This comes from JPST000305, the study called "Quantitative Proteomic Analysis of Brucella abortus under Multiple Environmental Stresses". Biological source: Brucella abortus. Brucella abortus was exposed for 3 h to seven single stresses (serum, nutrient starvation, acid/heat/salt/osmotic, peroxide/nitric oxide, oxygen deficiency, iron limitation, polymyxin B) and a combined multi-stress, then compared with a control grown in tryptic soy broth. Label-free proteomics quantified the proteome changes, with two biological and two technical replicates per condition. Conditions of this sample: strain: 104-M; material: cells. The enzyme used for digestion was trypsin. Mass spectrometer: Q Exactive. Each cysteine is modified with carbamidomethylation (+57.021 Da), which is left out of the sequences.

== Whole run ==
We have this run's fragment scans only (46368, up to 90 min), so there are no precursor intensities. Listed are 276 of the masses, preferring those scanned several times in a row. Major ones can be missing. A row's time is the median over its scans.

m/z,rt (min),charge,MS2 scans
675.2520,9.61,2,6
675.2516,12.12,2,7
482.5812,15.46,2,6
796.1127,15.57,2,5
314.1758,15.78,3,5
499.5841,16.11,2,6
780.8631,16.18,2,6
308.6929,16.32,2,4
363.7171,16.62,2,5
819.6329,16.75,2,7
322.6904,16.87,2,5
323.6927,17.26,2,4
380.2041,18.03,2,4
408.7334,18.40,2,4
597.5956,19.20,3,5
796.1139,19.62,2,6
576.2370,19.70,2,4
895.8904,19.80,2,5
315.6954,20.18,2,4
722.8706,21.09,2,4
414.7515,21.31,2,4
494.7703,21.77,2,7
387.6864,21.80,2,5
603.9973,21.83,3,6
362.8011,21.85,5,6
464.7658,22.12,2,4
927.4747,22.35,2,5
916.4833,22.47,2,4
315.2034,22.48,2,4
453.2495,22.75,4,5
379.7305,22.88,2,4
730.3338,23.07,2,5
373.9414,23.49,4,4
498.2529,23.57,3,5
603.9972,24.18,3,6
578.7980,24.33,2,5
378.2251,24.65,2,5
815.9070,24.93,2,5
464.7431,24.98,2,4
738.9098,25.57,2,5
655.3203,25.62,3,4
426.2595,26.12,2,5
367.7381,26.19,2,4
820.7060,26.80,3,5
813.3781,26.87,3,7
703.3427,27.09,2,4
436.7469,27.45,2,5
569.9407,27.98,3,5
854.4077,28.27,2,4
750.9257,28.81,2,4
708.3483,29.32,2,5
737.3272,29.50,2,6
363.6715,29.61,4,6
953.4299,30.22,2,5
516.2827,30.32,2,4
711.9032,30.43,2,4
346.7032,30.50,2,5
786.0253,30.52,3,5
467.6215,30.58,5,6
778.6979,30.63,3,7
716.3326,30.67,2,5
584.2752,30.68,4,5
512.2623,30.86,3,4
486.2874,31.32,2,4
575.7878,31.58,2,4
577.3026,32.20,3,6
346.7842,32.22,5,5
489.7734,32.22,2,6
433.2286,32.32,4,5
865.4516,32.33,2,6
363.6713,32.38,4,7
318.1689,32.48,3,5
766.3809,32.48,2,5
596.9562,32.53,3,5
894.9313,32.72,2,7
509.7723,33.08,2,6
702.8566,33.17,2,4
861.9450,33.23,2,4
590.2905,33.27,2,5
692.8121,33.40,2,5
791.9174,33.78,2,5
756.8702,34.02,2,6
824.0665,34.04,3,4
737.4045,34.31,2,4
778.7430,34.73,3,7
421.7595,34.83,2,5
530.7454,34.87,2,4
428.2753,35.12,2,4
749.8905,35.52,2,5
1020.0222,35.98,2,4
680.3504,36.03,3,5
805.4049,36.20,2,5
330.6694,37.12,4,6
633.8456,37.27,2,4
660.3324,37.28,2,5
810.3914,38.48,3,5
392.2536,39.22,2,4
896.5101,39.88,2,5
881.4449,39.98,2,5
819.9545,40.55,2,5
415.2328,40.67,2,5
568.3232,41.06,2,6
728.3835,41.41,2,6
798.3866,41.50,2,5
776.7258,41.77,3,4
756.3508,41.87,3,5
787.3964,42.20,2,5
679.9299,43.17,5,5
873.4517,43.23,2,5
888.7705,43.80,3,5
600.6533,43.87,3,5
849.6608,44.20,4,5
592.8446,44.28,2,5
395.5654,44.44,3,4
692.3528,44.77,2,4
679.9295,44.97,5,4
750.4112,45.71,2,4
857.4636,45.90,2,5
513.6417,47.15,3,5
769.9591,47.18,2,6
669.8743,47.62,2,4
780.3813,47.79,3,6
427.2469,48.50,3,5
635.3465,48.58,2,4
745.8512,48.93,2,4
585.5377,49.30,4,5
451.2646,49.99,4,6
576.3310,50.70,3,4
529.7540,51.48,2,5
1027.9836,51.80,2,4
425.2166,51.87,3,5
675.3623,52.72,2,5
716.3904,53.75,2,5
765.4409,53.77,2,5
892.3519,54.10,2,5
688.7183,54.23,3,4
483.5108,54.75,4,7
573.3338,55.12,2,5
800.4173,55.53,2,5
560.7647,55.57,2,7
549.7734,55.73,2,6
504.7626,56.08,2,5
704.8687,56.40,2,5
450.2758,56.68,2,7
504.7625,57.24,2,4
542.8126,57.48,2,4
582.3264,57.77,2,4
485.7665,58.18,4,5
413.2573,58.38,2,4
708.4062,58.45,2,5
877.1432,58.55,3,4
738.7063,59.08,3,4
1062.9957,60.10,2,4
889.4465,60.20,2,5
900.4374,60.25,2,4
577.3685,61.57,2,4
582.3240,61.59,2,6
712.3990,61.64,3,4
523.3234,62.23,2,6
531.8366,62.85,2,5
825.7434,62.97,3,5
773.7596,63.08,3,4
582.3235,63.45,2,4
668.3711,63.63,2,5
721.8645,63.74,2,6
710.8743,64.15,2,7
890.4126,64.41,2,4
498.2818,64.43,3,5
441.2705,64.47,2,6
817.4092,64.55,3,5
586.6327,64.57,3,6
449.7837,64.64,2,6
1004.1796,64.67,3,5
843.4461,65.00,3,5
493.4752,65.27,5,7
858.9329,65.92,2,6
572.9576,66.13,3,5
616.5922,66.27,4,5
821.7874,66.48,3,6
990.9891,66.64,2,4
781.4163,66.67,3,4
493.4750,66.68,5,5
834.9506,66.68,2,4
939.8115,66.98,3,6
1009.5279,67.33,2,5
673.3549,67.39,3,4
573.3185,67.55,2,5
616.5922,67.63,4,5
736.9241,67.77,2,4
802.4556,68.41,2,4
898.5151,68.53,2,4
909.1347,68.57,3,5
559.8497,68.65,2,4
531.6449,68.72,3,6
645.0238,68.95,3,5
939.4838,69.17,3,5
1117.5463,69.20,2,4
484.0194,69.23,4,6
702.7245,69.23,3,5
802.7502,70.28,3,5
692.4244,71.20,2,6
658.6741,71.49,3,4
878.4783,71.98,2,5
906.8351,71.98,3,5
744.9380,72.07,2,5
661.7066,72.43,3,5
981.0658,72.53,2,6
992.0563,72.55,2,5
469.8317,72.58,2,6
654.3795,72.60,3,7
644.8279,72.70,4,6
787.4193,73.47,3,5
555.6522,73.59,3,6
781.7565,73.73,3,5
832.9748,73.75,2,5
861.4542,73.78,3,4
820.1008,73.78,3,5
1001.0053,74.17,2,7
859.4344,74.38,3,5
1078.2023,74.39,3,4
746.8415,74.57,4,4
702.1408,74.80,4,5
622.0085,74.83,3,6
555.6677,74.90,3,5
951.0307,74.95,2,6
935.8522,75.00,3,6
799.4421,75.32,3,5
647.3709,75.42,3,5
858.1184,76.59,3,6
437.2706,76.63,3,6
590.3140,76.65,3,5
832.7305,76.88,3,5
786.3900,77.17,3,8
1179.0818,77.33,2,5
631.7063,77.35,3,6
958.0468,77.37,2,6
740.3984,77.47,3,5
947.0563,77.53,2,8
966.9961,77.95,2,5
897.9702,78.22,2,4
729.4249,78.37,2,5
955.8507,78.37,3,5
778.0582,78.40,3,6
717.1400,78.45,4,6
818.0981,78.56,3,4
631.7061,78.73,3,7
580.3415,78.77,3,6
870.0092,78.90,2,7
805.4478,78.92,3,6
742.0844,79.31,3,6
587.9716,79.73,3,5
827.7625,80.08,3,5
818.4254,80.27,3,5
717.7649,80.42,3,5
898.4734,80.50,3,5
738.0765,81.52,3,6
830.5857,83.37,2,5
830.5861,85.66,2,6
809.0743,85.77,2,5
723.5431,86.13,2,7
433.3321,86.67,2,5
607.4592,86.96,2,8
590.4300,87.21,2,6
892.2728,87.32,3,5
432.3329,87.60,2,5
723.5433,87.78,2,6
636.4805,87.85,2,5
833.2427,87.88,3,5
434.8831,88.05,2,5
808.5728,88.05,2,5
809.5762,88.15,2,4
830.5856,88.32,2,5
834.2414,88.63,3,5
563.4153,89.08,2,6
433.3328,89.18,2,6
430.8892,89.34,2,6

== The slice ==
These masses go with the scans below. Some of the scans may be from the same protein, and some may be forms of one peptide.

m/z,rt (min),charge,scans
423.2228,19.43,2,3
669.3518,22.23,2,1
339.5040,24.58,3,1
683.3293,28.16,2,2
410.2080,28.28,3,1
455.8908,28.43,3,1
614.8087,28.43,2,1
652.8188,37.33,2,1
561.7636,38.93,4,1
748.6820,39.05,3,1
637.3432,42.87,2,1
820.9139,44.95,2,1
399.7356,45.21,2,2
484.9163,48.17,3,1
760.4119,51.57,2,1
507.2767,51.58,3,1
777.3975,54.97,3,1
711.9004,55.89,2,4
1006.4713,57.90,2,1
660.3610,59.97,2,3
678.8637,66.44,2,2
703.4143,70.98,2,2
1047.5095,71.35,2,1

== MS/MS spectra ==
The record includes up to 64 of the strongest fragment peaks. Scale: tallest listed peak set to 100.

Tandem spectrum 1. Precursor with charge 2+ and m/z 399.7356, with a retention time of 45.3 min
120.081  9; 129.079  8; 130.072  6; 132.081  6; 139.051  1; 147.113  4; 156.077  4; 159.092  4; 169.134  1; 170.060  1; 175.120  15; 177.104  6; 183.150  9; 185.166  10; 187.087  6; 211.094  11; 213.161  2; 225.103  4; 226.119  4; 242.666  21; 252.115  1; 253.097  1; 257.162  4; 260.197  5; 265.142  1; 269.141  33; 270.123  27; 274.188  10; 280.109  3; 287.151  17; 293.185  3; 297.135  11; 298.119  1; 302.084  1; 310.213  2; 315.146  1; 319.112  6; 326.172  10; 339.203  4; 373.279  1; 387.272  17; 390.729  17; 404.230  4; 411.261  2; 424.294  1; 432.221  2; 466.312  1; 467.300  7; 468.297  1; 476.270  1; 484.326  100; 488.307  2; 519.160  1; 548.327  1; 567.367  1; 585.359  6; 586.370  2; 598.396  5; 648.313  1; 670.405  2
Candidate sequences: unassigned

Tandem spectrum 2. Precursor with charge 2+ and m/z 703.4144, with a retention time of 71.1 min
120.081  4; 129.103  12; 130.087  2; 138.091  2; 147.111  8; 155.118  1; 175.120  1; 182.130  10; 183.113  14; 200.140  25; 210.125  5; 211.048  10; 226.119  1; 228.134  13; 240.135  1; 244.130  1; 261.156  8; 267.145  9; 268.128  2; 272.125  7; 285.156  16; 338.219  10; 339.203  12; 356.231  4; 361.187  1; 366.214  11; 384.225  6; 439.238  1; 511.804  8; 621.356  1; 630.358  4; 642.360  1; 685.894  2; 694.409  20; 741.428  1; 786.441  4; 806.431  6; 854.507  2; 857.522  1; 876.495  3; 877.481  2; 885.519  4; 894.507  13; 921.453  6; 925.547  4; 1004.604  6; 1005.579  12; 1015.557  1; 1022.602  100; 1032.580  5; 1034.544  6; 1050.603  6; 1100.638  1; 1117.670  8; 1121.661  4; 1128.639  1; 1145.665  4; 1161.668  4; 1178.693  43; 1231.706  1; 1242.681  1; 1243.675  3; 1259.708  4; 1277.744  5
Candidate sequences: no reliable match

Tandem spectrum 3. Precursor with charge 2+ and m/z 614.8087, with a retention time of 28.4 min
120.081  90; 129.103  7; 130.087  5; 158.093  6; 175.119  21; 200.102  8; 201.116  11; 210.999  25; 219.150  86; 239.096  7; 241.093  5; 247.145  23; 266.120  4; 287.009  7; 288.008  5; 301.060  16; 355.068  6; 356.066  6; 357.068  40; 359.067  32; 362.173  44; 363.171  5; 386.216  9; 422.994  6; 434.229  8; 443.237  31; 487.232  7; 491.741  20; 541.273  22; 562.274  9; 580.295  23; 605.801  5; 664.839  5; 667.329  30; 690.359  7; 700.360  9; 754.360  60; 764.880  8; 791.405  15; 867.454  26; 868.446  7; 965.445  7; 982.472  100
Candidate sequences:
1) FVDLSSHGPNR	high
From: PyrC-1, dihydroorotase, multifunctional complex type protein (pyrC-1, Q57E74)
Assignments:
120.081  90 = immonium F; 129.103  7 = n/a; 130.087  5 = n/a; 158.093  6 = y(1)-17; 175.119  21 = y(1); 200.102  8 = n/a; 201.116  11 = n/a; 210.999  25 = n/a; 219.150  86 = a(2); 239.096  7 = n/a; 241.093  5 = n/a; 247.145  23 = b(2); 266.120  4 = n/a; 287.009  7 = n/a; 288.008  5 = n/a; 301.060  16 = n/a; 355.068  6 = n/a; 356.066  6 = n/a; 357.068  40 = n/a; 359.067  32 = n/a; 362.173  44 = b(3); 363.171  5 = n/a; 386.216  9 = y(3); 422.994  6 = n/a; 434.229  8 = y(8)(2+); 443.237  31 = y(4); 487.232  7 = n/a; 491.741  20 = y(9)(2+); 541.273  22 = y(10)(2+); 562.274  9 = n/a; 580.295  23 = y(5); 605.801  5 = parent-18(2+); 664.839  5 = n/a; 667.329  30 = y(6); 690.359  7 = n/a; 700.360  9 = n/a; 754.360  60 = y(7); 764.880  8 = n/a; 791.405  15 = n/a; 867.454  26 = y(8); 868.446  7 = n/a; 965.445  7 = y(9)-17; 982.472  100 = y(9)

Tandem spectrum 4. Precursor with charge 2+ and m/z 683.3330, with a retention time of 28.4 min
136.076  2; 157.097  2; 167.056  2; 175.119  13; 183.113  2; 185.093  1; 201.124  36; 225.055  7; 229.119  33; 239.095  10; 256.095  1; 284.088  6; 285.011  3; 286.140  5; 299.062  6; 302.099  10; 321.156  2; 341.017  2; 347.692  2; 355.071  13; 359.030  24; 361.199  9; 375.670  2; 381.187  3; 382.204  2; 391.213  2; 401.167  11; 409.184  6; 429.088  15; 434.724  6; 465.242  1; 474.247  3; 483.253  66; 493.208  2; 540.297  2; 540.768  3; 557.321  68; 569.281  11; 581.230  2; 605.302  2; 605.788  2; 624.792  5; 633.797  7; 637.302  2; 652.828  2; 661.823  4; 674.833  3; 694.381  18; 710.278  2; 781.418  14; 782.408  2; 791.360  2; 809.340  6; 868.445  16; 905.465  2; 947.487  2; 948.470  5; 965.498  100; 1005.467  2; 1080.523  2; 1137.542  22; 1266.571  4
Candidate sequences:
1) VEGDPSSHPVWR	high
From: PyrC-1, dihydroorotase, multifunctional complex type protein (pyrC-1, Q57E74)
Assignments:
136.076  2 = n/a; 157.097  2 = int. PS-28; 167.056  2 = n/a; 175.119  13 = y(1); 183.113  2 = n/a; 185.093  1 = int. PS; 201.124  36 = a(2); 225.055  7 = n/a; 229.119  33 = b(2); 239.095  10 = n/a; 256.095  1 = n/a; 284.088  6 = int. EGD-18; 285.011  3 = n/a; 286.140  5 = b(3); 299.062  6 = n/a; 302.099  10 = int. EGD; 321.156  2 = n/a; 341.017  2 = n/a; 347.692  2 = n/a; 355.071  13 = n/a; 359.030  24 = n/a; 361.199  9 = y(2); 375.670  2 = n/a; 381.187  3 = n/a; 382.204  2 = y(6)-18(2+); 391.213  2 = y(6)(2+); 401.167  11 = b(4); 409.184  6 = int. PSSH; 429.088  15 = n/a; 434.724  6 = y(7)(2+); 465.242  1 = n/a; 474.247  3 = y(8)-18(2+); 483.253  66 = y(8)(2+); 493.208  2 = n/a; 540.297  2 = y(4)-17; 540.768  3 = y(9)(2+); 557.321  68 = y(4); 569.281  11 = y(10)(2+); 581.230  2 = n/a; 605.302  2 = int. PSSHPV; 605.788  2 = n/a; 624.792  5 = y(11)-18(2+); 633.797  7 = y(11)(2+); 637.302  2 = n/a; 652.828  2 = n/a; 661.823  4 = n/a; 674.833  3 = n/a; 694.381  18 = y(5); 710.278  2 = n/a; 781.418  14 = y(6); 782.408  2 = n/a; 791.360  2 = n/a; 809.340  6 = b(8); 868.445  16 = y(7); 905.465  2 = n/a; 947.487  2 = y(8)-18; 948.470  5 = y(8)-17; 965.498  100 = y(8); 1005.467  2 = b(10); 1080.523  2 = y(9); 1137.542  22 = y(10); 1266.571  4 = n/a

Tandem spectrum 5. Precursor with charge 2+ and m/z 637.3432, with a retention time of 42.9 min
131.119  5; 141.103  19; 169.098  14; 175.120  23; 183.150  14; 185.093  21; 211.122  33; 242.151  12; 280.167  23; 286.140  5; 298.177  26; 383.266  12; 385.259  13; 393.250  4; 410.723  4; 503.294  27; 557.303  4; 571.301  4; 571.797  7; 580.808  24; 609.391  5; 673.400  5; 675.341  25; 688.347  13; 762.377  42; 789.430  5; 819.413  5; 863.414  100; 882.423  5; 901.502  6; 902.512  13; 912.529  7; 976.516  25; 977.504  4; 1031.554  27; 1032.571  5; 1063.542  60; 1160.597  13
Candidate sequences:
1) LPSITSGDGGLTR	high
From: RNA polymerase sigma factor RpoH (rpoH, Q57BM6)
Assignments:
131.119  5 = n/a; 141.103  19 = n/a; 169.098  14 = n/a; 175.120  23 = y(1); 183.150  14 = a(2); 185.093  21 = int. PS; 211.122  33 = n/a; 242.151  12 = n/a; 280.167  23 = b(3)-18; 286.140  5 = n/a; 298.177  26 = b(3); 383.266  12 = n/a; 385.259  13 = n/a; 393.250  4 = b(4)-18; 410.723  4 = n/a; 503.294  27 = y(5); 557.303  4 = n/a; 571.301  4 = n/a; 571.797  7 = y(12)-18(2+); 580.808  24 = y(12)(2+); 609.391  5 = n/a; 673.400  5 = n/a; 675.341  25 = y(7); 688.347  13 = n/a; 762.377  42 = y(8); 789.430  5 = n/a; 819.413  5 = n/a; 863.414  100 = y(9); 882.423  5 = n/a; 901.502  6 = n/a; 902.512  13 = n/a; 912.529  7 = n/a; 976.516  25 = y(10); 977.504  4 = n/a; 1031.554  27 = n/a; 1032.571  5 = n/a; 1063.542  60 = y(11); 1160.597  13 = y(12)

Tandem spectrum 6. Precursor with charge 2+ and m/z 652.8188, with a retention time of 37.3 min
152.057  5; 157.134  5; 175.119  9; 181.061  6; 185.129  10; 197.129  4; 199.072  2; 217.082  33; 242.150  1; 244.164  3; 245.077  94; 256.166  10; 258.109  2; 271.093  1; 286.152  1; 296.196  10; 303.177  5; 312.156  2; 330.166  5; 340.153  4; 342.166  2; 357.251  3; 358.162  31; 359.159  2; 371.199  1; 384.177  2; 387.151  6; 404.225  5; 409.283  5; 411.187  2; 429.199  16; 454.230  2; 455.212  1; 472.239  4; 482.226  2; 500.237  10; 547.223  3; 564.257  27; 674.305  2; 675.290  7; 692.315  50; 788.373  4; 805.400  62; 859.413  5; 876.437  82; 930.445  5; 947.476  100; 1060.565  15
Candidate sequences:
1) DEIAALQCTQR	high
From: PyrC-1, dihydroorotase, multifunctional complex type protein (pyrC-1, Q57E74)
Assignments:
152.057  5 = n/a; 157.134  5 = int. IA-28; 175.119  9 = y(1); 181.061  6 = n/a; 185.129  10 = int. IA; 197.129  4 = n/a; 199.072  2 = n/a; 217.082  33 = a(2); 242.150  1 = int. LQ; 244.164  3 = n/a; 245.077  94 = b(2); 256.166  10 = int. IAA; 258.109  2 = n/a; 271.093  1 = n/a; 286.152  1 = y(2)-17; 296.196  10 = n/a; 303.177  5 = y(2); 312.156  2 = n/a; 330.166  5 = a(3); 340.153  4 = b(3)-18; 342.166  2 = n/a; 357.251  3 = n/a; 358.162  31 = b(3); 359.159  2 = n/a; 371.199  1 = n/a; 384.177  2 = n/a; 387.151  6 = n/a; 404.225  5 = y(3); 409.283  5 = n/a; 411.187  2 = b(4)-18; 429.199  16 = b(4); 454.230  2 = n/a; 455.212  1 = n/a; 472.239  4 = a(5); 482.226  2 = b(5)-18; 500.237  10 = b(5); 547.223  3 = n/a; 564.257  27 = y(4); 674.305  2 = y(5)-18; 675.290  7 = y(5)-17; 692.315  50 = y(5); 788.373  4 = y(6)-17; 805.400  62 = y(6); 859.413  5 = y(7)-17; 876.437  82 = y(7); 930.445  5 = y(8)-17; 947.476  100 = y(8); 1060.565  15 = y(9)

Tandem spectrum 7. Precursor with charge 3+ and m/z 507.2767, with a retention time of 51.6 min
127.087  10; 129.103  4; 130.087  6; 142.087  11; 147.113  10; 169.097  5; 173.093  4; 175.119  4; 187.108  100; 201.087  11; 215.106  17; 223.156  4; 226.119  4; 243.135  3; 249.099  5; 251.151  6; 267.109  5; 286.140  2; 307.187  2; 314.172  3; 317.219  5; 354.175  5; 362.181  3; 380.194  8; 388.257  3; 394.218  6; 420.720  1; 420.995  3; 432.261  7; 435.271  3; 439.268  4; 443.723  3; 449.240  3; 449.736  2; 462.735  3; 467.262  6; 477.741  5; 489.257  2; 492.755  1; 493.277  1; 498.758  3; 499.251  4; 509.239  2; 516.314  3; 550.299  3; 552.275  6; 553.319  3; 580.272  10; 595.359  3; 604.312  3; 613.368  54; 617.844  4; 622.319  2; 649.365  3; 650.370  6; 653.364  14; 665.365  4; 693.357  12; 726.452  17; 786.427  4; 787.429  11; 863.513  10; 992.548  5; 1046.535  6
Candidate sequences:
1) DVAELEHLPGAAGIK	high
From: PyrC-1, dihydroorotase, multifunctional complex type protein (pyrC-1, Q57E74)
Assignments:
127.087  10 = n/a; 129.103  4 = y(1)-18; 130.087  6 = y(1)-17; 142.087  11 = n/a; 147.113  10 = y(1); 169.097  5 = n/a; 173.093  4 = int. AE-28; 175.119  4 = n/a; 187.108  100 = a(2); 201.087  11 = int. AE; 215.106  17 = b(2); 223.156  4 = int. HL-28; 226.119  4 = int. PGA; 243.135  3 = int. EL; 249.099  5 = int. EH-18; 251.151  6 = int. HL; 267.109  5 = int. EH; 286.140  2 = b(3); 307.187  2 = y(7)(2+); 314.172  3 = int. AEL; 317.219  5 = y(3); 354.175  5 = int. PGAAG; 362.181  3 = int. LEH-18; 380.194  8 = int. LEH; 388.257  3 = y(4); 394.218  6 = n/a; 420.720  1 = n/a; 420.995  3 = n/a; 432.261  7 = y(9)(2+); 435.271  3 = n/a; 439.268  4 = n/a; 443.723  3 = n/a; 449.240  3 = n/a; 449.736  2 = n/a; 462.735  3 = n/a; 467.262  6 = int. PGAAGI; 477.741  5 = n/a; 489.257  2 = n/a; 492.755  1 = n/a; 493.277  1 = int. LEHL; 498.758  3 = n/a; 499.251  4 = n/a; 509.239  2 = int. ELEH; 516.314  3 = y(6); 550.299  3 = n/a; 552.275  6 = n/a; 553.319  3 = y(11)(2+); 580.272  10 = n/a; 595.359  3 = n/a; 604.312  3 = n/a; 613.368  54 = y(7); 617.844  4 = y(12)(2+); 622.319  2 = n/a; 649.365  3 = n/a; 650.370  6 = n/a; 653.364  14 = y(13)(2+); 665.365  4 = n/a; 693.357  12 = n/a; 726.452  17 = y(8); 786.427  4 = n/a; 787.429  11 = n/a; 863.513  10 = y(9); 992.548  5 = y(10); 1046.535  6 = n/a

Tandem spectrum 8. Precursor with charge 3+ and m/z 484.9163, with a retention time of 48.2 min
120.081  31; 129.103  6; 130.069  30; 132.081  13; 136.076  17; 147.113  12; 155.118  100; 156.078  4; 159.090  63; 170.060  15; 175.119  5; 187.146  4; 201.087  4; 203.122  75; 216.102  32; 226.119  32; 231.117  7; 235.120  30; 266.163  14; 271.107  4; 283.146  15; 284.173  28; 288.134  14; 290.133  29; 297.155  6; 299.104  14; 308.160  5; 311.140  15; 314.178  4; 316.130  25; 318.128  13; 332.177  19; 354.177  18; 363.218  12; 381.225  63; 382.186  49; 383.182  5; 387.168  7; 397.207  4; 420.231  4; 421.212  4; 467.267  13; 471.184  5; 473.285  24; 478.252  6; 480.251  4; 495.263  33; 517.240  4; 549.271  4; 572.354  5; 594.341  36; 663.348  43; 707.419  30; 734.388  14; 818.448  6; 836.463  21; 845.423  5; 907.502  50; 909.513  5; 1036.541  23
Candidate sequences:
1) VMWEAEIVNPHK	high
From: PyrC-1, dihydroorotase, multifunctional complex type protein (pyrC-1, Q57E74)
Assignments:
120.081  31 = n/a; 129.103  6 = y(1)-18; 130.069  30 = n/a; 132.081  13 = n/a; 136.076  17 = n/a; 147.113  12 = y(1); 155.118  100 = n/a; 156.078  4 = n/a; 159.090  63 = immonium W; 170.060  15 = n/a; 175.119  5 = n/a; 187.146  4 = n/a; 201.087  4 = n/a; 203.122  75 = a(2); 216.102  32 = n/a; 226.119  32 = n/a; 231.117  7 = b(2); 235.120  30 = n/a; 266.163  14 = y(2)-18; 271.107  4 = n/a; 283.146  15 = n/a; 284.173  28 = y(2); 288.134  14 = n/a; 290.133  29 = n/a; 297.155  6 = n/a; 299.104  14 = n/a; 308.160  5 = n/a; 311.140  15 = n/a; 314.178  4 = n/a; 316.130  25 = n/a; 318.128  13 = n/a; 332.177  19 = n/a; 354.177  18 = n/a; 363.218  12 = n/a; 381.225  63 = y(3); 382.186  49 = n/a; 383.182  5 = n/a; 387.168  7 = int. WEA; 397.207  4 = n/a; 420.231  4 = n/a; 421.212  4 = n/a; 467.267  13 = n/a; 471.184  5 = n/a; 473.285  24 = n/a; 478.252  6 = n/a; 480.251  4 = n/a; 495.263  33 = y(4); 517.240  4 = n/a; 549.271  4 = n/a; 572.354  5 = n/a; 594.341  36 = y(5); 663.348  43 = n/a; 707.419  30 = y(6); 734.388  14 = n/a; 818.448  6 = y(7)-18; 836.463  21 = y(7); 845.423  5 = n/a; 907.502  50 = y(8); 909.513  5 = n/a; 1036.541  23 = y(9)

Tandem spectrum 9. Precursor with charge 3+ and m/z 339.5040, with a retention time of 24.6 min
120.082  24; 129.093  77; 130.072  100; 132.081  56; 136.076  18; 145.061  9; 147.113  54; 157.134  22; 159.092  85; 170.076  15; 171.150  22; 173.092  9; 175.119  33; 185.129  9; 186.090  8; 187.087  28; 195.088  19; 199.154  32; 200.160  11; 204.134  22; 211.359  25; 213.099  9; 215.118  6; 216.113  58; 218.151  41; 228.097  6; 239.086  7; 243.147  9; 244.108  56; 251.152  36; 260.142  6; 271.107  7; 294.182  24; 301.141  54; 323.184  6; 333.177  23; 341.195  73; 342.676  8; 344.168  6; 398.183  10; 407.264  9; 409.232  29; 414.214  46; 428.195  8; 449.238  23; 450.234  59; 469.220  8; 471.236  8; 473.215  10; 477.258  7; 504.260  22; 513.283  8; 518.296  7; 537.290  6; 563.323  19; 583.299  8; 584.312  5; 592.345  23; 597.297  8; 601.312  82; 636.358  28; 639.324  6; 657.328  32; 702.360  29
Candidate sequences:
1) AGWTPYHGK	high
From: PyrC-1, dihydroorotase, multifunctional complex type protein (pyrC-1, Q57E74)
Assignments:
120.082  24 = n/a; 129.093  77 = n/a; 130.072  100 = n/a; 132.081  56 = n/a; 136.076  18 = immonium Y; 145.061  9 = n/a; 147.113  54 = y(1); 157.134  22 = n/a; 159.092  85 = immonium W; 170.076  15 = n/a; 171.150  22 = n/a; 173.092  9 = n/a; 175.119  33 = n/a; 185.129  9 = n/a; 186.090  8 = n/a; 187.087  28 = n/a; 195.088  19 = n/a; 199.154  32 = n/a; 200.160  11 = n/a; 204.134  22 = y(2); 211.359  25 = n/a; 213.099  9 = n/a; 215.118  6 = n/a; 216.113  58 = n/a; 218.151  41 = n/a; 228.097  6 = n/a; 239.086  7 = n/a; 243.147  9 = n/a; 244.108  56 = n/a; 251.152  36 = n/a; 260.142  6 = n/a; 271.107  7 = n/a; 294.182  24 = n/a; 301.141  54 = n/a; 323.184  6 = y(3)-18; 333.177  23 = n/a; 341.195  73 = y(3); 342.676  8 = y(6)-18(2+); 344.168  6 = n/a; 398.183  10 = b(4)-18; 407.264  9 = n/a; 409.232  29 = n/a; 414.214  46 = n/a; 428.195  8 = n/a; 449.238  23 = n/a; 450.234  59 = n/a; 469.220  8 = n/a; 471.236  8 = n/a; 473.215  10 = n/a; 477.258  7 = n/a; 504.260  22 = y(4); 513.283  8 = n/a; 518.296  7 = n/a; 537.290  6 = n/a; 563.323  19 = n/a; 583.299  8 = n/a; 584.312  5 = n/a; 592.345  23 = n/a; 597.297  8 = n/a; 601.312  82 = y(5); 636.358  28 = n/a; 639.324  6 = n/a; 657.328  32 = n/a; 702.360  29 = y(6)

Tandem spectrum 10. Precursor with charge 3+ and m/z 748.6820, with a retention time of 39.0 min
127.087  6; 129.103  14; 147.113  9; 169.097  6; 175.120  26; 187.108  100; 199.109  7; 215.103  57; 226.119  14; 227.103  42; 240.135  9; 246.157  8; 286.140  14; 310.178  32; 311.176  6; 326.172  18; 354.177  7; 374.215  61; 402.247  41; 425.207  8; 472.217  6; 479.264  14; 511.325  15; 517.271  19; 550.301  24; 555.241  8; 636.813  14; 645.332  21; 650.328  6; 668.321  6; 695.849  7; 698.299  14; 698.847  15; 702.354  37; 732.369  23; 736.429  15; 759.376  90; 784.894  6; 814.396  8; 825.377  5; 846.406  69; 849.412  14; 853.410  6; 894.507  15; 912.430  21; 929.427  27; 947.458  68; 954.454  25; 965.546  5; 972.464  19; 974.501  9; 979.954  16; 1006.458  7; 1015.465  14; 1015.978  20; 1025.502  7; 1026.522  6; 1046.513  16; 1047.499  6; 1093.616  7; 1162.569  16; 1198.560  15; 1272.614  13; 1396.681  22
Candidate sequences:
1) DVATCEATPHHLTLSADDYK	high
From: PyrC-1, dihydroorotase, multifunctional complex type protein (pyrC-1, Q57E74)
Assignments:
127.087  6 = n/a; 129.103  14 = y(1)-18; 147.113  9 = y(1); 169.097  6 = n/a; 175.120  26 = n/a; 187.108  100 = a(2); 199.109  7 = n/a; 215.103  57 = b(2); 226.119  14 = n/a; 227.103  42 = n/a; 240.135  9 = n/a; 246.157  8 = n/a; 286.140  14 = b(3); 310.178  32 = y(2); 311.176  6 = n/a; 326.172  18 = n/a; 354.177  7 = n/a; 374.215  61 = n/a; 402.247  41 = n/a; 425.207  8 = y(3); 472.217  6 = n/a; 479.264  14 = n/a; 511.325  15 = n/a; 517.271  19 = n/a; 550.301  24 = n/a; 555.241  8 = n/a; 636.813  14 = n/a; 645.332  21 = n/a; 650.328  6 = y(11)(2+); 668.321  6 = n/a; 695.849  7 = n/a; 698.299  14 = y(6); 698.847  15 = y(12)(2+); 702.354  37 = n/a; 732.369  23 = n/a; 736.429  15 = n/a; 759.376  90 = n/a; 784.894  6 = y(14)(2+); 814.396  8 = n/a; 825.377  5 = n/a; 846.406  69 = n/a; 849.412  14 = y(15)(2+); 853.410  6 = n/a; 894.507  15 = n/a; 912.430  21 = y(8); 929.427  27 = y(16)(2+); 947.458  68 = n/a; 954.454  25 = n/a; 965.546  5 = n/a; 972.464  19 = n/a; 974.501  9 = n/a; 979.954  16 = y(17)(2+); 1006.458  7 = y(18)-18(2+); 1015.465  14 = y(18)(2+); 1015.978  20 = n/a; 1025.502  7 = y(9); 1026.522  6 = n/a; 1046.513  16 = n/a; 1047.499  6 = n/a; 1093.616  7 = n/a; 1162.569  16 = y(10); 1198.560  15 = n/a; 1272.614  13 = n/a; 1396.681  22 = y(12)
Likely interfering peptide: LAEDGSIQGTPEVTSGGGADGVAR [z=3] - y(1) 175.120, y(2) 246.157, y(4) 402.247, y(5) 517.271, y(7) 645.332, y(8) 702.354, y(9) 759.376, b(8) 814.396, y(10) 846.406, y(11) 947.458, b(10) 972.464, b(12) 1198.560, y(14) 1272.614

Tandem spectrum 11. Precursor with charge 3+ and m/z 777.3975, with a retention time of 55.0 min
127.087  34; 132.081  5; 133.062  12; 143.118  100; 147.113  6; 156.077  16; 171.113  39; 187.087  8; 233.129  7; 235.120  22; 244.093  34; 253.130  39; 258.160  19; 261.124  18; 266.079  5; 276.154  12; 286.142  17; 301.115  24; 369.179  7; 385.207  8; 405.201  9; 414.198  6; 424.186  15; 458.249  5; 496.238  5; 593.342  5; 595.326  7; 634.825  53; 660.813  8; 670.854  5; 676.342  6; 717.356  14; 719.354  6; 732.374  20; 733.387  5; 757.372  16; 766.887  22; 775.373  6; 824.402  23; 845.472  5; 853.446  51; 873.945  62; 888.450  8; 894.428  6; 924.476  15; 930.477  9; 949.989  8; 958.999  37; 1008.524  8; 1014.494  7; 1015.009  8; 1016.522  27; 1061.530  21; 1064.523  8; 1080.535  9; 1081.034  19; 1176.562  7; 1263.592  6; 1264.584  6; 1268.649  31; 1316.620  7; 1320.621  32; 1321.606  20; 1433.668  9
Candidate sequences:
1) GIDQGIVDVLGSDHAPHTLEEK	high
From: PyrC-1, dihydroorotase, multifunctional complex type protein (pyrC-1, Q57E74)
Assignments:
127.087  34 = n/a; 132.081  5 = n/a; 133.062  12 = n/a; 143.118  100 = a(2); 147.113  6 = y(1); 156.077  16 = n/a; 171.113  39 = b(2); 187.087  8 = n/a; 233.129  7 = n/a; 235.120  22 = int. PH; 244.093  34 = int. DQ; 253.130  39 = n/a; 258.160  19 = n/a; 261.124  18 = n/a; 266.079  5 = n/a; 276.154  12 = y(2); 286.142  17 = b(3); 301.115  24 = int. DQG; 369.179  7 = n/a; 385.207  8 = int. GIVD; 405.201  9 = y(3); 414.198  6 = b(4); 424.186  15 = n/a; 458.249  5 = n/a; 496.238  5 = n/a; 593.342  5 = n/a; 595.326  7 = n/a; 634.825  53 = n/a; 660.813  8 = y(12)(2+); 670.854  5 = n/a; 676.342  6 = n/a; 717.356  14 = y(13)(2+); 719.354  6 = n/a; 732.374  20 = n/a; 733.387  5 = n/a; 757.372  16 = n/a; 766.887  22 = y(14)(2+); 775.373  6 = n/a; 824.402  23 = y(15)(2+); 845.472  5 = n/a; 853.446  51 = y(7); 873.945  62 = y(16)(2+); 888.450  8 = n/a; 894.428  6 = n/a; 924.476  15 = y(8); 930.477  9 = y(17)(2+); 949.989  8 = y(18)-18(2+); 958.999  37 = y(18)(2+); 1008.524  8 = n/a; 1014.494  7 = y(19)-17(2+); 1015.009  8 = n/a; 1016.522  27 = n/a; 1061.530  21 = y(9); 1064.523  8 = n/a; 1080.535  9 = y(20)(2+); 1081.034  19 = y(20)(2+) 13C; 1176.562  7 = y(10); 1263.592  6 = y(11); 1264.584  6 = n/a; 1268.649  31 = n/a; 1316.620  7 = n/a; 1320.621  32 = y(12); 1321.606  20 = n/a; 1433.668  9 = n/a

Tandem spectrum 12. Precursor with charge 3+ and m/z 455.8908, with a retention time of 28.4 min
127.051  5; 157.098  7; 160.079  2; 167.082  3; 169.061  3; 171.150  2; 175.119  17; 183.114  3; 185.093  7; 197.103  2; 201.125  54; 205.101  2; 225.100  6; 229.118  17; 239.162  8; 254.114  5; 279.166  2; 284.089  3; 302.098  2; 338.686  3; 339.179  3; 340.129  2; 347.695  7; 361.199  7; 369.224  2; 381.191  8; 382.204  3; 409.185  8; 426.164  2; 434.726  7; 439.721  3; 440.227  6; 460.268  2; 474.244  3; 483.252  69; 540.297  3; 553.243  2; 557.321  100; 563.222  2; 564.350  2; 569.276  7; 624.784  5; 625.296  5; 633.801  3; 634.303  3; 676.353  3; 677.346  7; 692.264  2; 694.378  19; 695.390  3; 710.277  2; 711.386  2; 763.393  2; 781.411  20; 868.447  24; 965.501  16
Same neutral mass as scan 4, in a different charge state and at about the same time. The peaks in common include that scan's y(5), y(6), y(7), y(7)(2+), y(8), y(8)(2+), y(10)(2+) and y(11)(2+).
Candidate sequences:
1) VEGDPSSHPVWR	high
From: PyrC-1, dihydroorotase, multifunctional complex type protein (pyrC-1, Q57E74)
Assignments:
127.051  5 = n/a; 157.098  7 = int. PS-28; 160.079  2 = n/a; 167.082  3 = int. PS-18; 169.061  3 = n/a; 171.150  2 = n/a; 175.119  17 = y(1); 183.114  3 = n/a; 185.093  7 = int. PS; 197.103  2 = int. SH-28; 201.125  54 = a(2); 205.101  2 = n/a; 225.100  6 = int. SH; 229.118  17 = b(2); 239.162  8 = n/a; 254.114  5 = n/a; 279.166  2 = y(4)(2+); 284.089  3 = int. EGD-18; 302.098  2 = int. EGD; 338.686  3 = n/a; 339.179  3 = y(5)-17(2+); 340.129  2 = n/a; 347.695  7 = y(5)(2+); 361.199  7 = y(2); 369.224  2 = n/a; 381.191  8 = n/a; 382.204  3 = y(6)-18(2+); 409.185  8 = int. PSSH; 426.164  2 = n/a; 434.726  7 = y(7)(2+); 439.721  3 = n/a; 440.227  6 = n/a; 460.268  2 = y(3); 474.244  3 = y(8)-18(2+); 483.252  69 = y(8)(2+); 540.297  3 = y(4)-17; 553.243  2 = n/a; 557.321  100 = y(4); 563.222  2 = n/a; 564.350  2 = n/a; 569.276  7 = y(10)(2+); 624.784  5 = n/a; 625.296  5 = n/a; 633.801  3 = y(11)(2+); 634.303  3 = y(11)(2+) 13C; 676.353  3 = n/a; 677.346  7 = n/a; 692.264  2 = n/a; 694.378  19 = y(5); 695.390  3 = n/a; 710.277  2 = n/a; 711.386  2 = n/a; 763.393  2 = n/a; 781.411  20 = y(6); 868.447  24 = y(7); 965.501  16 = y(8)

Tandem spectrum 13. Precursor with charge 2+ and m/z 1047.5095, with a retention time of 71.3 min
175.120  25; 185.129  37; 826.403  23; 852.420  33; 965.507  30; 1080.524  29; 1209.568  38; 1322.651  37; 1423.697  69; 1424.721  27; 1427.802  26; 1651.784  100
Candidate sequences:
1) LAEEPMTLEDLSGEFGISR	high
From: RNA polymerase sigma factor RpoH (rpoH, Q57BM6)
Assignments:
175.120  25 = y(1); 185.129  37 = b(2); 826.403  23 = y(15)(2+); 852.420  33 = y(8); 965.507  30 = y(9); 1080.524  29 = y(10); 1209.568  38 = y(11); 1322.651  37 = y(12); 1423.697  69 = y(13); 1424.721  27 = n/a; 1427.802  26 = n/a; 1651.784  100 = y(15)

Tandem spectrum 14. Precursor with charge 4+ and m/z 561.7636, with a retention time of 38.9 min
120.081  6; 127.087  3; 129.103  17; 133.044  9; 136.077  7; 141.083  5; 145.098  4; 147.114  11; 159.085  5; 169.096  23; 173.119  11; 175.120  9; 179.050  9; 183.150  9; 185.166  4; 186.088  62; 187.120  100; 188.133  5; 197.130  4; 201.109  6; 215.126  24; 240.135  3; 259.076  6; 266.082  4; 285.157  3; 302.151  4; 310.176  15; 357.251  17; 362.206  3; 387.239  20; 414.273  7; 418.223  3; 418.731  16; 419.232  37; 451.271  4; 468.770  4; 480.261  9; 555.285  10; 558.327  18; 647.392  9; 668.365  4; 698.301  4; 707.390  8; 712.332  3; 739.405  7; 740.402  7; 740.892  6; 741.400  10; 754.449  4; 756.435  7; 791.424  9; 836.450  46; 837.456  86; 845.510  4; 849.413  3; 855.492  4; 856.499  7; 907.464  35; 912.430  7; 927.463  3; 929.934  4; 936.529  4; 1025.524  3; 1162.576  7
The same neutral mass as scan 10, in a different charge state and at about the same time. Recurring here: that scan's y(1), y(2), y(6), y(8), y(9), y(10) and y(15)(2+).
Candidate sequences:
1) DVATCEATPHHLTLSADDYK	fairly high
From: PyrC-1, dihydroorotase, multifunctional complex type protein (pyrC-1, Q57E74)
Assignments:
120.081  6 = n/a; 127.087  3 = n/a; 129.103  17 = y(1)-18; 133.044  9 = immonium C(cam); 136.077  7 = immonium Y; 141.083  5 = n/a; 145.098  4 = n/a; 147.114  11 = y(1); 159.085  5 = n/a; 169.096  23 = n/a; 173.119  11 = n/a; 175.120  9 = n/a; 179.050  9 = n/a; 183.150  9 = n/a; 185.166  4 = n/a; 186.088  62 = n/a; 187.120  100 = n/a; 188.133  5 = n/a; 197.130  4 = n/a; 201.109  6 = n/a; 215.126  24 = n/a; 240.135  3 = n/a; 259.076  6 = n/a; 266.082  4 = n/a; 285.157  3 = n/a; 302.151  4 = n/a; 310.176  15 = y(2); 357.251  17 = n/a; 362.206  3 = n/a; 387.239  20 = n/a; 414.273  7 = n/a; 418.223  3 = n/a; 418.731  16 = n/a; 419.232  37 = n/a; 451.271  4 = n/a; 468.770  4 = n/a; 480.261  9 = n/a; 555.285  10 = n/a; 558.327  18 = n/a; 647.392  9 = n/a; 668.365  4 = n/a; 698.301  4 = y(6); 707.390  8 = n/a; 712.332  3 = n/a; 739.405  7 = n/a; 740.402  7 = n/a; 740.892  6 = n/a; 741.400  10 = n/a; 754.449  4 = n/a; 756.435  7 = n/a; 791.424  9 = n/a; 836.450  46 = n/a; 837.456  86 = n/a; 845.510  4 = n/a; 849.413  3 = y(15)(2+); 855.492  4 = n/a; 856.499  7 = n/a; 907.464  35 = n/a; 912.430  7 = y(8); 927.463  3 = n/a; 929.934  4 = n/a; 936.529  4 = n/a; 1025.524  3 = y(9); 1162.576  7 = y(10)
Likely interfering peptide: ANVPALHGWR [z=2] - y(1) 175.120, b(2) 186.088, b(3) 285.157, y(3) 418.223, y(5) 668.365, y(6) 739.405, y(7) 836.450

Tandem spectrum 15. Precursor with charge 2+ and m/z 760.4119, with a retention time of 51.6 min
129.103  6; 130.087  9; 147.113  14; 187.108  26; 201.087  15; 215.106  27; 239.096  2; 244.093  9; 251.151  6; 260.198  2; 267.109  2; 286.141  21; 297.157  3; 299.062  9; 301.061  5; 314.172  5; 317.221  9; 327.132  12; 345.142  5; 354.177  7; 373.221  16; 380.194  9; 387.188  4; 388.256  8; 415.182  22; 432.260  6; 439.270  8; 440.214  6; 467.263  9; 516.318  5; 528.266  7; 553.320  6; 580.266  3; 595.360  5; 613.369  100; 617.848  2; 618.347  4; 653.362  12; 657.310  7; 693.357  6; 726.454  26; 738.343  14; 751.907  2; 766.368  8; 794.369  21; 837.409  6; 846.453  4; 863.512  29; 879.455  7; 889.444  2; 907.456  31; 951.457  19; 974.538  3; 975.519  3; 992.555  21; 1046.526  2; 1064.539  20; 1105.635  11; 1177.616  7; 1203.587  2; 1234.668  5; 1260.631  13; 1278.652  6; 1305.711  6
The same neutral mass as scan 7, in a different charge state and at about the same time. Recurring here: that scan's y(7), y(8), y(9), y(9)(2+), y(10), y(11)(2+), y(12)(2+) and y(13)(2+).
Candidate sequences:
1) DVAELEHLPGAAGIK	high
From: PyrC-1, dihydroorotase, multifunctional complex type protein (pyrC-1, Q57E74)
Assignments:
129.103  6 = y(1)-18; 130.087  9 = y(1)-17; 147.113  14 = y(1); 187.108  26 = a(2); 201.087  15 = int. AE; 215.106  27 = b(2); 239.096  2 = n/a; 244.093  9 = n/a; 251.151  6 = int. HL; 260.198  2 = y(2); 267.109  2 = int. EH; 286.141  21 = b(3); 297.157  3 = int. PGAA; 299.062  9 = n/a; 301.061  5 = n/a; 314.172  5 = int. AEL; 317.221  9 = y(3); 327.132  12 = n/a; 345.142  5 = n/a; 354.177  7 = int. PGAAG; 373.221  16 = n/a; 380.194  9 = int. LEH; 387.188  4 = a(4); 388.256  8 = y(4); 415.182  22 = b(4); 432.260  6 = y(9)(2+); 439.270  8 = n/a; 440.214  6 = n/a; 467.263  9 = int. PGAAGI; 516.318  5 = y(6); 528.266  7 = b(5); 553.320  6 = y(11)(2+); 580.266  3 = n/a; 595.360  5 = n/a; 613.369  100 = y(7); 617.848  2 = y(12)(2+); 618.347  4 = n/a; 653.362  12 = y(13)(2+); 657.310  7 = b(6); 693.357  6 = n/a; 726.454  26 = y(8); 738.343  14 = n/a; 751.907  2 = parent-17(2+); 766.368  8 = n/a; 794.369  21 = b(7); 837.409  6 = n/a; 846.453  4 = n/a; 863.512  29 = y(9); 879.455  7 = a(8); 889.444  2 = b(8)-18; 907.456  31 = b(8); 951.457  19 = n/a; 974.538  3 = y(10)-18; 975.519  3 = y(10)-17; 992.555  21 = y(10); 1046.526  2 = n/a; 1064.539  20 = n/a; 1105.635  11 = y(11); 1177.616  7 = n/a; 1203.587  2 = n/a; 1234.668  5 = y(12); 1260.631  13 = b(13); 1278.652  6 = n/a; 1305.711  6 = y(13)

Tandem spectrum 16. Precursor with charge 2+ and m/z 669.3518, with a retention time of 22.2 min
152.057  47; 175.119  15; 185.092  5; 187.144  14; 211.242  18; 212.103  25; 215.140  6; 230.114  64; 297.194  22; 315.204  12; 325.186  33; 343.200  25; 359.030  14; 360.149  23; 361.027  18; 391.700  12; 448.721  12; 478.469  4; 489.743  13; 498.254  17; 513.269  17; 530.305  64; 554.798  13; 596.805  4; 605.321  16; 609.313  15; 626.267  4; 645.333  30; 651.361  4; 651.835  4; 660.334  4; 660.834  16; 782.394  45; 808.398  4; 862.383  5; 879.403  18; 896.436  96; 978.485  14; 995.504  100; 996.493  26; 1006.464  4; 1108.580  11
Candidate sequences:
1) GATIVNHDGIGQR	high
From: PyrC-1, dihydroorotase, multifunctional complex type protein (pyrC-1, Q57E74)
Assignments:
152.057  47 = n/a; 175.119  15 = y(1); 185.092  5 = n/a; 187.144  14 = int. TI-28; 211.242  18 = n/a; 212.103  25 = b(3)-18; 215.140  6 = int. TI; 230.114  64 = b(3); 297.194  22 = n/a; 315.204  12 = a(4); 325.186  33 = b(4)-18; 343.200  25 = b(4); 359.030  14 = n/a; 360.149  23 = n/a; 361.027  18 = n/a; 391.700  12 = y(7)(2+); 448.721  12 = y(8)(2+); 478.469  4 = n/a; 489.743  13 = y(9)-17(2+); 498.254  17 = y(9)(2+); 513.269  17 = n/a; 530.305  64 = y(5); 554.798  13 = y(10)(2+); 596.805  4 = y(11)-17(2+); 605.321  16 = y(11)(2+); 609.313  15 = n/a; 626.267  4 = n/a; 645.333  30 = y(6); 651.361  4 = n/a; 651.835  4 = n/a; 660.334  4 = n/a; 660.834  16 = parent-17(2+); 782.394  45 = y(7); 808.398  4 = b(8); 862.383  5 = n/a; 879.403  18 = y(8)-17; 896.436  96 = y(8); 978.485  14 = n/a; 995.504  100 = y(9); 996.493  26 = n/a; 1006.464  4 = n/a; 1108.580  11 = y(10)

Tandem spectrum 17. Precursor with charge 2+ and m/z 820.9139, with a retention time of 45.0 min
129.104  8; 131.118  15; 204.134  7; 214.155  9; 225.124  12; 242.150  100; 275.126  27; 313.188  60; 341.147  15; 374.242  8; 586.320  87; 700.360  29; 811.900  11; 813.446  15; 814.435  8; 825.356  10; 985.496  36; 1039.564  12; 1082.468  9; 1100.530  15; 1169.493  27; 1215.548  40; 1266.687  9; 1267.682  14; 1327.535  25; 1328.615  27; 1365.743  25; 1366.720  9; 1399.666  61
Candidate sequences:
1) IQALDDGDLNPDQVK	high
From: RNA polymerase sigma factor RpoH (rpoH, Q57BM6)
Assignments:
129.104  8 = y(1)-18; 131.118  15 = n/a; 204.134  7 = n/a; 214.155  9 = a(2); 225.124  12 = b(2)-17; 242.150  100 = b(2); 275.126  27 = n/a; 313.188  60 = b(3); 341.147  15 = int. PDQ; 374.242  8 = y(3); 586.320  87 = y(5); 700.360  29 = y(6); 811.900  11 = parent-18(2+); 813.446  15 = y(7); 814.435  8 = n/a; 825.356  10 = n/a; 985.496  36 = y(9); 1039.564  12 = n/a; 1082.468  9 = n/a; 1100.530  15 = y(10); 1169.493  27 = n/a; 1215.548  40 = y(11); 1266.687  9 = n/a; 1267.682  14 = n/a; 1327.535  25 = n/a; 1328.615  27 = y(12); 1365.743  25 = n/a; 1366.720  9 = n/a; 1399.666  61 = y(13)

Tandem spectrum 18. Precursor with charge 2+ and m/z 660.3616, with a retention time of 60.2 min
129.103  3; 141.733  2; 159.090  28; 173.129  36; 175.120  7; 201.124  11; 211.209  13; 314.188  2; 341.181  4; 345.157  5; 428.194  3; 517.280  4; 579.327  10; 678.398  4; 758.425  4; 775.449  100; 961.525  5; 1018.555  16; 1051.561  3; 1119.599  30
Candidate sequences:
1) TVTGWPVGTFVR	high
From: PyrC-1, dihydroorotase, multifunctional complex type protein (pyrC-1, Q57E74)
Assignments:
129.103  3 = n/a; 141.733  2 = n/a; 159.090  28 = immonium W; 173.129  36 = a(2); 175.120  7 = y(1); 201.124  11 = b(2); 211.209  13 = n/a; 314.188  2 = n/a; 341.181  4 = b(4)-18; 345.157  5 = int. TGW; 428.194  3 = n/a; 517.280  4 = n/a; 579.327  10 = y(5); 678.398  4 = y(6); 758.425  4 = y(7)-17; 775.449  100 = y(7); 961.525  5 = y(8); 1018.555  16 = y(9); 1051.561  3 = n/a; 1119.599  30 = y(10)

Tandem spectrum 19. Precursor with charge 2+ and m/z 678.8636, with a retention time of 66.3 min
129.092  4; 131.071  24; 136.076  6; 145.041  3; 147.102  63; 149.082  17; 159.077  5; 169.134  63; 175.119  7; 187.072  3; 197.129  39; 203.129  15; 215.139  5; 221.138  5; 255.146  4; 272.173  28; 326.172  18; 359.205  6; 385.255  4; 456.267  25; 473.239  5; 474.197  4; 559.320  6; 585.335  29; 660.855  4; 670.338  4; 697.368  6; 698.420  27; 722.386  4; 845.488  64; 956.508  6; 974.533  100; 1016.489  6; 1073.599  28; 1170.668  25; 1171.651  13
Candidate sequences:
1) GEPVEFLEALPR	high
From: PyrC-1, dihydroorotase, multifunctional complex type protein (pyrC-1, Q57E74)
Assignments:
129.092  4 = n/a; 131.071  24 = n/a; 136.076  6 = n/a; 145.041  3 = n/a; 147.102  63 = n/a; 149.082  17 = n/a; 159.077  5 = a(2); 169.134  63 = int. PV-28; 175.119  7 = y(1); 187.072  3 = b(2); 197.129  39 = int. PV; 203.129  15 = n/a; 215.139  5 = n/a; 221.138  5 = n/a; 255.146  4 = y(2)-17; 272.173  28 = y(2); 326.172  18 = int. EPV; 359.205  6 = n/a; 385.255  4 = y(3); 456.267  25 = n/a; 473.239  5 = int. PVEF; 474.197  4 = n/a; 559.320  6 = n/a; 585.335  29 = y(5); 660.855  4 = n/a; 670.338  4 = n/a; 697.368  6 = n/a; 698.420  27 = y(6); 722.386  4 = n/a; 845.488  64 = y(7); 956.508  6 = n/a; 974.533  100 = y(8); 1016.489  6 = n/a; 1073.599  28 = y(9); 1170.668  25 = n/a; 1171.651  13 = n/a

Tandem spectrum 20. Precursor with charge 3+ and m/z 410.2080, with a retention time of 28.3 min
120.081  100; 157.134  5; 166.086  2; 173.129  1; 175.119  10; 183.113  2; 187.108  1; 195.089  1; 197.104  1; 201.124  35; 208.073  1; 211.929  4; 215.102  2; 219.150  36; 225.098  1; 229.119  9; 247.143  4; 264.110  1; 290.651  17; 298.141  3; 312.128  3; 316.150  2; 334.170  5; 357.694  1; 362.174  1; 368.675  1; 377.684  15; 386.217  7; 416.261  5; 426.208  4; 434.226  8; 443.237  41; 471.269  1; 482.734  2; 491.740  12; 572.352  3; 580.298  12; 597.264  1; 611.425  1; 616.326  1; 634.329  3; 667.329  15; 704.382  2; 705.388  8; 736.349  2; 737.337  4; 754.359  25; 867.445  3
Same neutral mass as scan 3, in a different charge state and at about the same time. Shared peaks include scan 3's y(3), y(4), y(5), y(6), y(7), y(8), y(8)(2+) and y(9)(2+).
Candidate sequences:
1) FVDLSSHGPNR	high
From: PyrC-1, dihydroorotase, multifunctional complex type protein (pyrC-1, Q57E74)
Assignments:
120.081  100 = immonium F; 157.134  5 = n/a; 166.086  2 = n/a; 173.129  1 = int. LS-28; 175.119  10 = y(1); 183.113  2 = int. LS-18; 187.108  1 = int. VD-28; 195.089  1 = int. HG; 197.104  1 = int. SH-28; 201.124  35 = int. LS; 208.073  1 = n/a; 211.929  4 = n/a; 215.102  2 = int. VD; 219.150  36 = a(2); 225.098  1 = int. SH; 229.119  9 = int. DL; 247.143  4 = b(2); 264.110  1 = n/a; 290.651  17 = y(5)(2+); 298.141  3 = int. DLS-18; 312.128  3 = n/a; 316.150  2 = int. DLS; 334.170  5 = y(6)(2+); 357.694  1 = n/a; 362.174  1 = b(3); 368.675  1 = y(7)-18(2+); 377.684  15 = y(7)(2+); 386.217  7 = y(3); 416.261  5 = n/a; 426.208  4 = y(4)-17; 434.226  8 = y(8)(2+); 443.237  41 = y(4); 471.269  1 = n/a; 482.734  2 = y(9)-18(2+); 491.740  12 = y(9)(2+); 572.352  3 = n/a; 580.298  12 = y(5); 597.264  1 = n/a; 611.425  1 = n/a; 616.326  1 = n/a; 634.329  3 = n/a; 667.329  15 = y(6); 704.382  2 = n/a; 705.388  8 = n/a; 736.349  2 = y(7)-18; 737.337  4 = y(7)-17; 754.359  25 = y(7); 867.445  3 = y(8)

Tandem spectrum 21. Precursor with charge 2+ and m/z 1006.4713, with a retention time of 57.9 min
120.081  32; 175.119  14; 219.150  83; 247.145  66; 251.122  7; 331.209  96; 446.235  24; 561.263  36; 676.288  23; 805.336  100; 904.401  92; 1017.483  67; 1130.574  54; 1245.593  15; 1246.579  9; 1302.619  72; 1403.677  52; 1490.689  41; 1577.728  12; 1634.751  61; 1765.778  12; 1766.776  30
Candidate sequences:
1) VFMGSSTGDLLVEDDDGVR	high
From: PyrC-1, dihydroorotase, multifunctional complex type protein (pyrC-1, Q57E74)
Assignments:
120.081  32 = immonium F; 175.119  14 = y(1); 219.150  83 = a(2); 247.145  66 = b(2); 251.122  7 = n/a; 331.209  96 = y(3); 446.235  24 = y(4); 561.263  36 = y(5); 676.288  23 = y(6); 805.336  100 = y(7); 904.401  92 = y(8); 1017.483  67 = y(9); 1130.574  54 = y(10); 1245.593  15 = y(11); 1246.579  9 = n/a; 1302.619  72 = y(12); 1403.677  52 = y(13); 1490.689  41 = y(14); 1577.728  12 = y(15); 1634.751  61 = y(16); 1765.778  12 = y(17); 1766.776  30 = n/a

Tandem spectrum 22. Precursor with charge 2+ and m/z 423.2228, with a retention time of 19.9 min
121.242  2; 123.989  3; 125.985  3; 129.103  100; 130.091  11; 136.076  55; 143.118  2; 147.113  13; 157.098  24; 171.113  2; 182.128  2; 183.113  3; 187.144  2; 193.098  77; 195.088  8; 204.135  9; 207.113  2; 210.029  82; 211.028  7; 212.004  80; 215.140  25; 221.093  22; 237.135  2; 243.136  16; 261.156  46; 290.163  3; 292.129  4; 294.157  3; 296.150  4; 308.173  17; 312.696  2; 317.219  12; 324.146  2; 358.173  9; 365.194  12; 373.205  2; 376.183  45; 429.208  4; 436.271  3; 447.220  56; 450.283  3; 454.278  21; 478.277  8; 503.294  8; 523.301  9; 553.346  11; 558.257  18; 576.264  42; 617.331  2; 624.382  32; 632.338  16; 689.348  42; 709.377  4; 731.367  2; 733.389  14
Candidate sequences: no confident match
Some peaks fit a peptide that may have been co-isolated: GYAVHGIK [z=2] - y(1) 147.113, b(2) 221.093, b(3) 292.129, y(3) 317.219, y(4) 454.278, y(5) 553.346, y(6) 624.382

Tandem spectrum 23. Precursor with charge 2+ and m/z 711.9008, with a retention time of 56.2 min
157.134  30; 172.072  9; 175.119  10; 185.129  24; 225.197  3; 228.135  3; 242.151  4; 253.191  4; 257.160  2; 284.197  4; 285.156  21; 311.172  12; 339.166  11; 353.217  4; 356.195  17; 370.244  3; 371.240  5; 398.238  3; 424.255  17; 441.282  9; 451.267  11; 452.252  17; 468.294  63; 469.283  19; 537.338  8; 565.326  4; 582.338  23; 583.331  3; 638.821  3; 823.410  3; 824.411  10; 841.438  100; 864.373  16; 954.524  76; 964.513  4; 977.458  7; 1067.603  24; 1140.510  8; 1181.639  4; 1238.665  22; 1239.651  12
Candidate sequences:
1) ALGNLIQMNPPVR	high
From: PyrC-1, dihydroorotase, multifunctional complex type protein (pyrC-1, Q57E74)
Assignments:
157.134  30 = a(2); 172.072  9 = int. GN; 175.119  10 = y(1); 185.129  24 = b(2); 225.197  3 = n/a; 228.135  3 = int. NL; 242.151  4 = b(3); 253.191  4 = n/a; 257.160  2 = y(2)-17; 284.197  4 = n/a; 285.156  21 = int. LGN; 311.172  12 = n/a; 339.166  11 = b(4)-17; 353.217  4 = n/a; 356.195  17 = b(4); 370.244  3 = n/a; 371.240  5 = y(3); 398.238  3 = int. LGNL; 424.255  17 = n/a; 441.282  9 = a(5); 451.267  11 = b(5)-18; 452.252  17 = b(5)-17; 468.294  63 = y(4); 469.283  19 = b(5); 537.338  8 = n/a; 565.326  4 = n/a; 582.338  23 = y(5); 583.331  3 = n/a; 638.821  3 = n/a; 823.410  3 = n/a; 824.411  10 = y(7)-17; 841.438  100 = y(7); 864.373  16 = n/a; 954.524  76 = y(8); 964.513  4 = n/a; 977.458  7 = n/a; 1067.603  24 = y(9); 1140.510  8 = n/a; 1181.639  4 = y(10); 1238.665  22 = y(11); 1239.651  12 = n/a

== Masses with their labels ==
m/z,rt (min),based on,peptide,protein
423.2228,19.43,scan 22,unknown,-
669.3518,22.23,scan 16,GATIVNHDGIGQR,pyrC-1
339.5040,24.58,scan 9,AGWTPYHGK,pyrC-1
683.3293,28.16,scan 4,VEGDPSSHPVWR,pyrC-1
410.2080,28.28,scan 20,FVDLSSHGPNR,pyrC-1
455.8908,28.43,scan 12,VEGDPSSHPVWR,pyrC-1
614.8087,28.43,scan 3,FVDLSSHGPNR,pyrC-1
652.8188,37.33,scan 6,DEIAALQCTQR,pyrC-1
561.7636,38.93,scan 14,DVATCEATPHHLTLSADDYK,pyrC-1
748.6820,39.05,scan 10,DVATCEATPHHLTLSADDYK,pyrC-1
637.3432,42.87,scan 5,LPSITSGDGGLTR,rpoH
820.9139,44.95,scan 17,IQALDDGDLNPDQVK,rpoH
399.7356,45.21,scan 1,unknown,-
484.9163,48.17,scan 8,VMWEAEIVNPHK,pyrC-1
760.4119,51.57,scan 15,DVAELEHLPGAAGIK,pyrC-1
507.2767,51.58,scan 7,DVAELEHLPGAAGIK,pyrC-1
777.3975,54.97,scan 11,GIDQGIVDVLGSDHAPHTLEEK,pyrC-1
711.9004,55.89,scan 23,ALGNLIQMNPPVR,pyrC-1
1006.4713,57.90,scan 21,VFMGSSTGDLLVEDDDGVR,pyrC-1
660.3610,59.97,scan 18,TVTGWPVGTFVR,pyrC-1
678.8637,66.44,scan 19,GEPVEFLEALPR,pyrC-1
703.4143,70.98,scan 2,unknown,-
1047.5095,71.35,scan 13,LAEEPMTLEDLSGEFGISR,rpoH

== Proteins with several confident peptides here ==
- Scans 3, 4, 6, 7, 8, 9, 10, 11, 12, 14, 15, 16, 18, 19, 20, 21 and 23: 13 peptides of PyrC-1, dihydroorotase, multifunctional complex type protein (pyrC-1, Q57E74). These scans cover residues 11-23, 135-168, 196-218, 249-281, 292-313, 348-358, 396-416 and 420-443 of its 444 residues.
- Scans 5, 13 and 17: 3 peptides of RNA polymerase sigma factor RpoH (rpoH, Q57BM6). These scans cover residues 6-18, 146-160 and 248-266 of its 303 residues.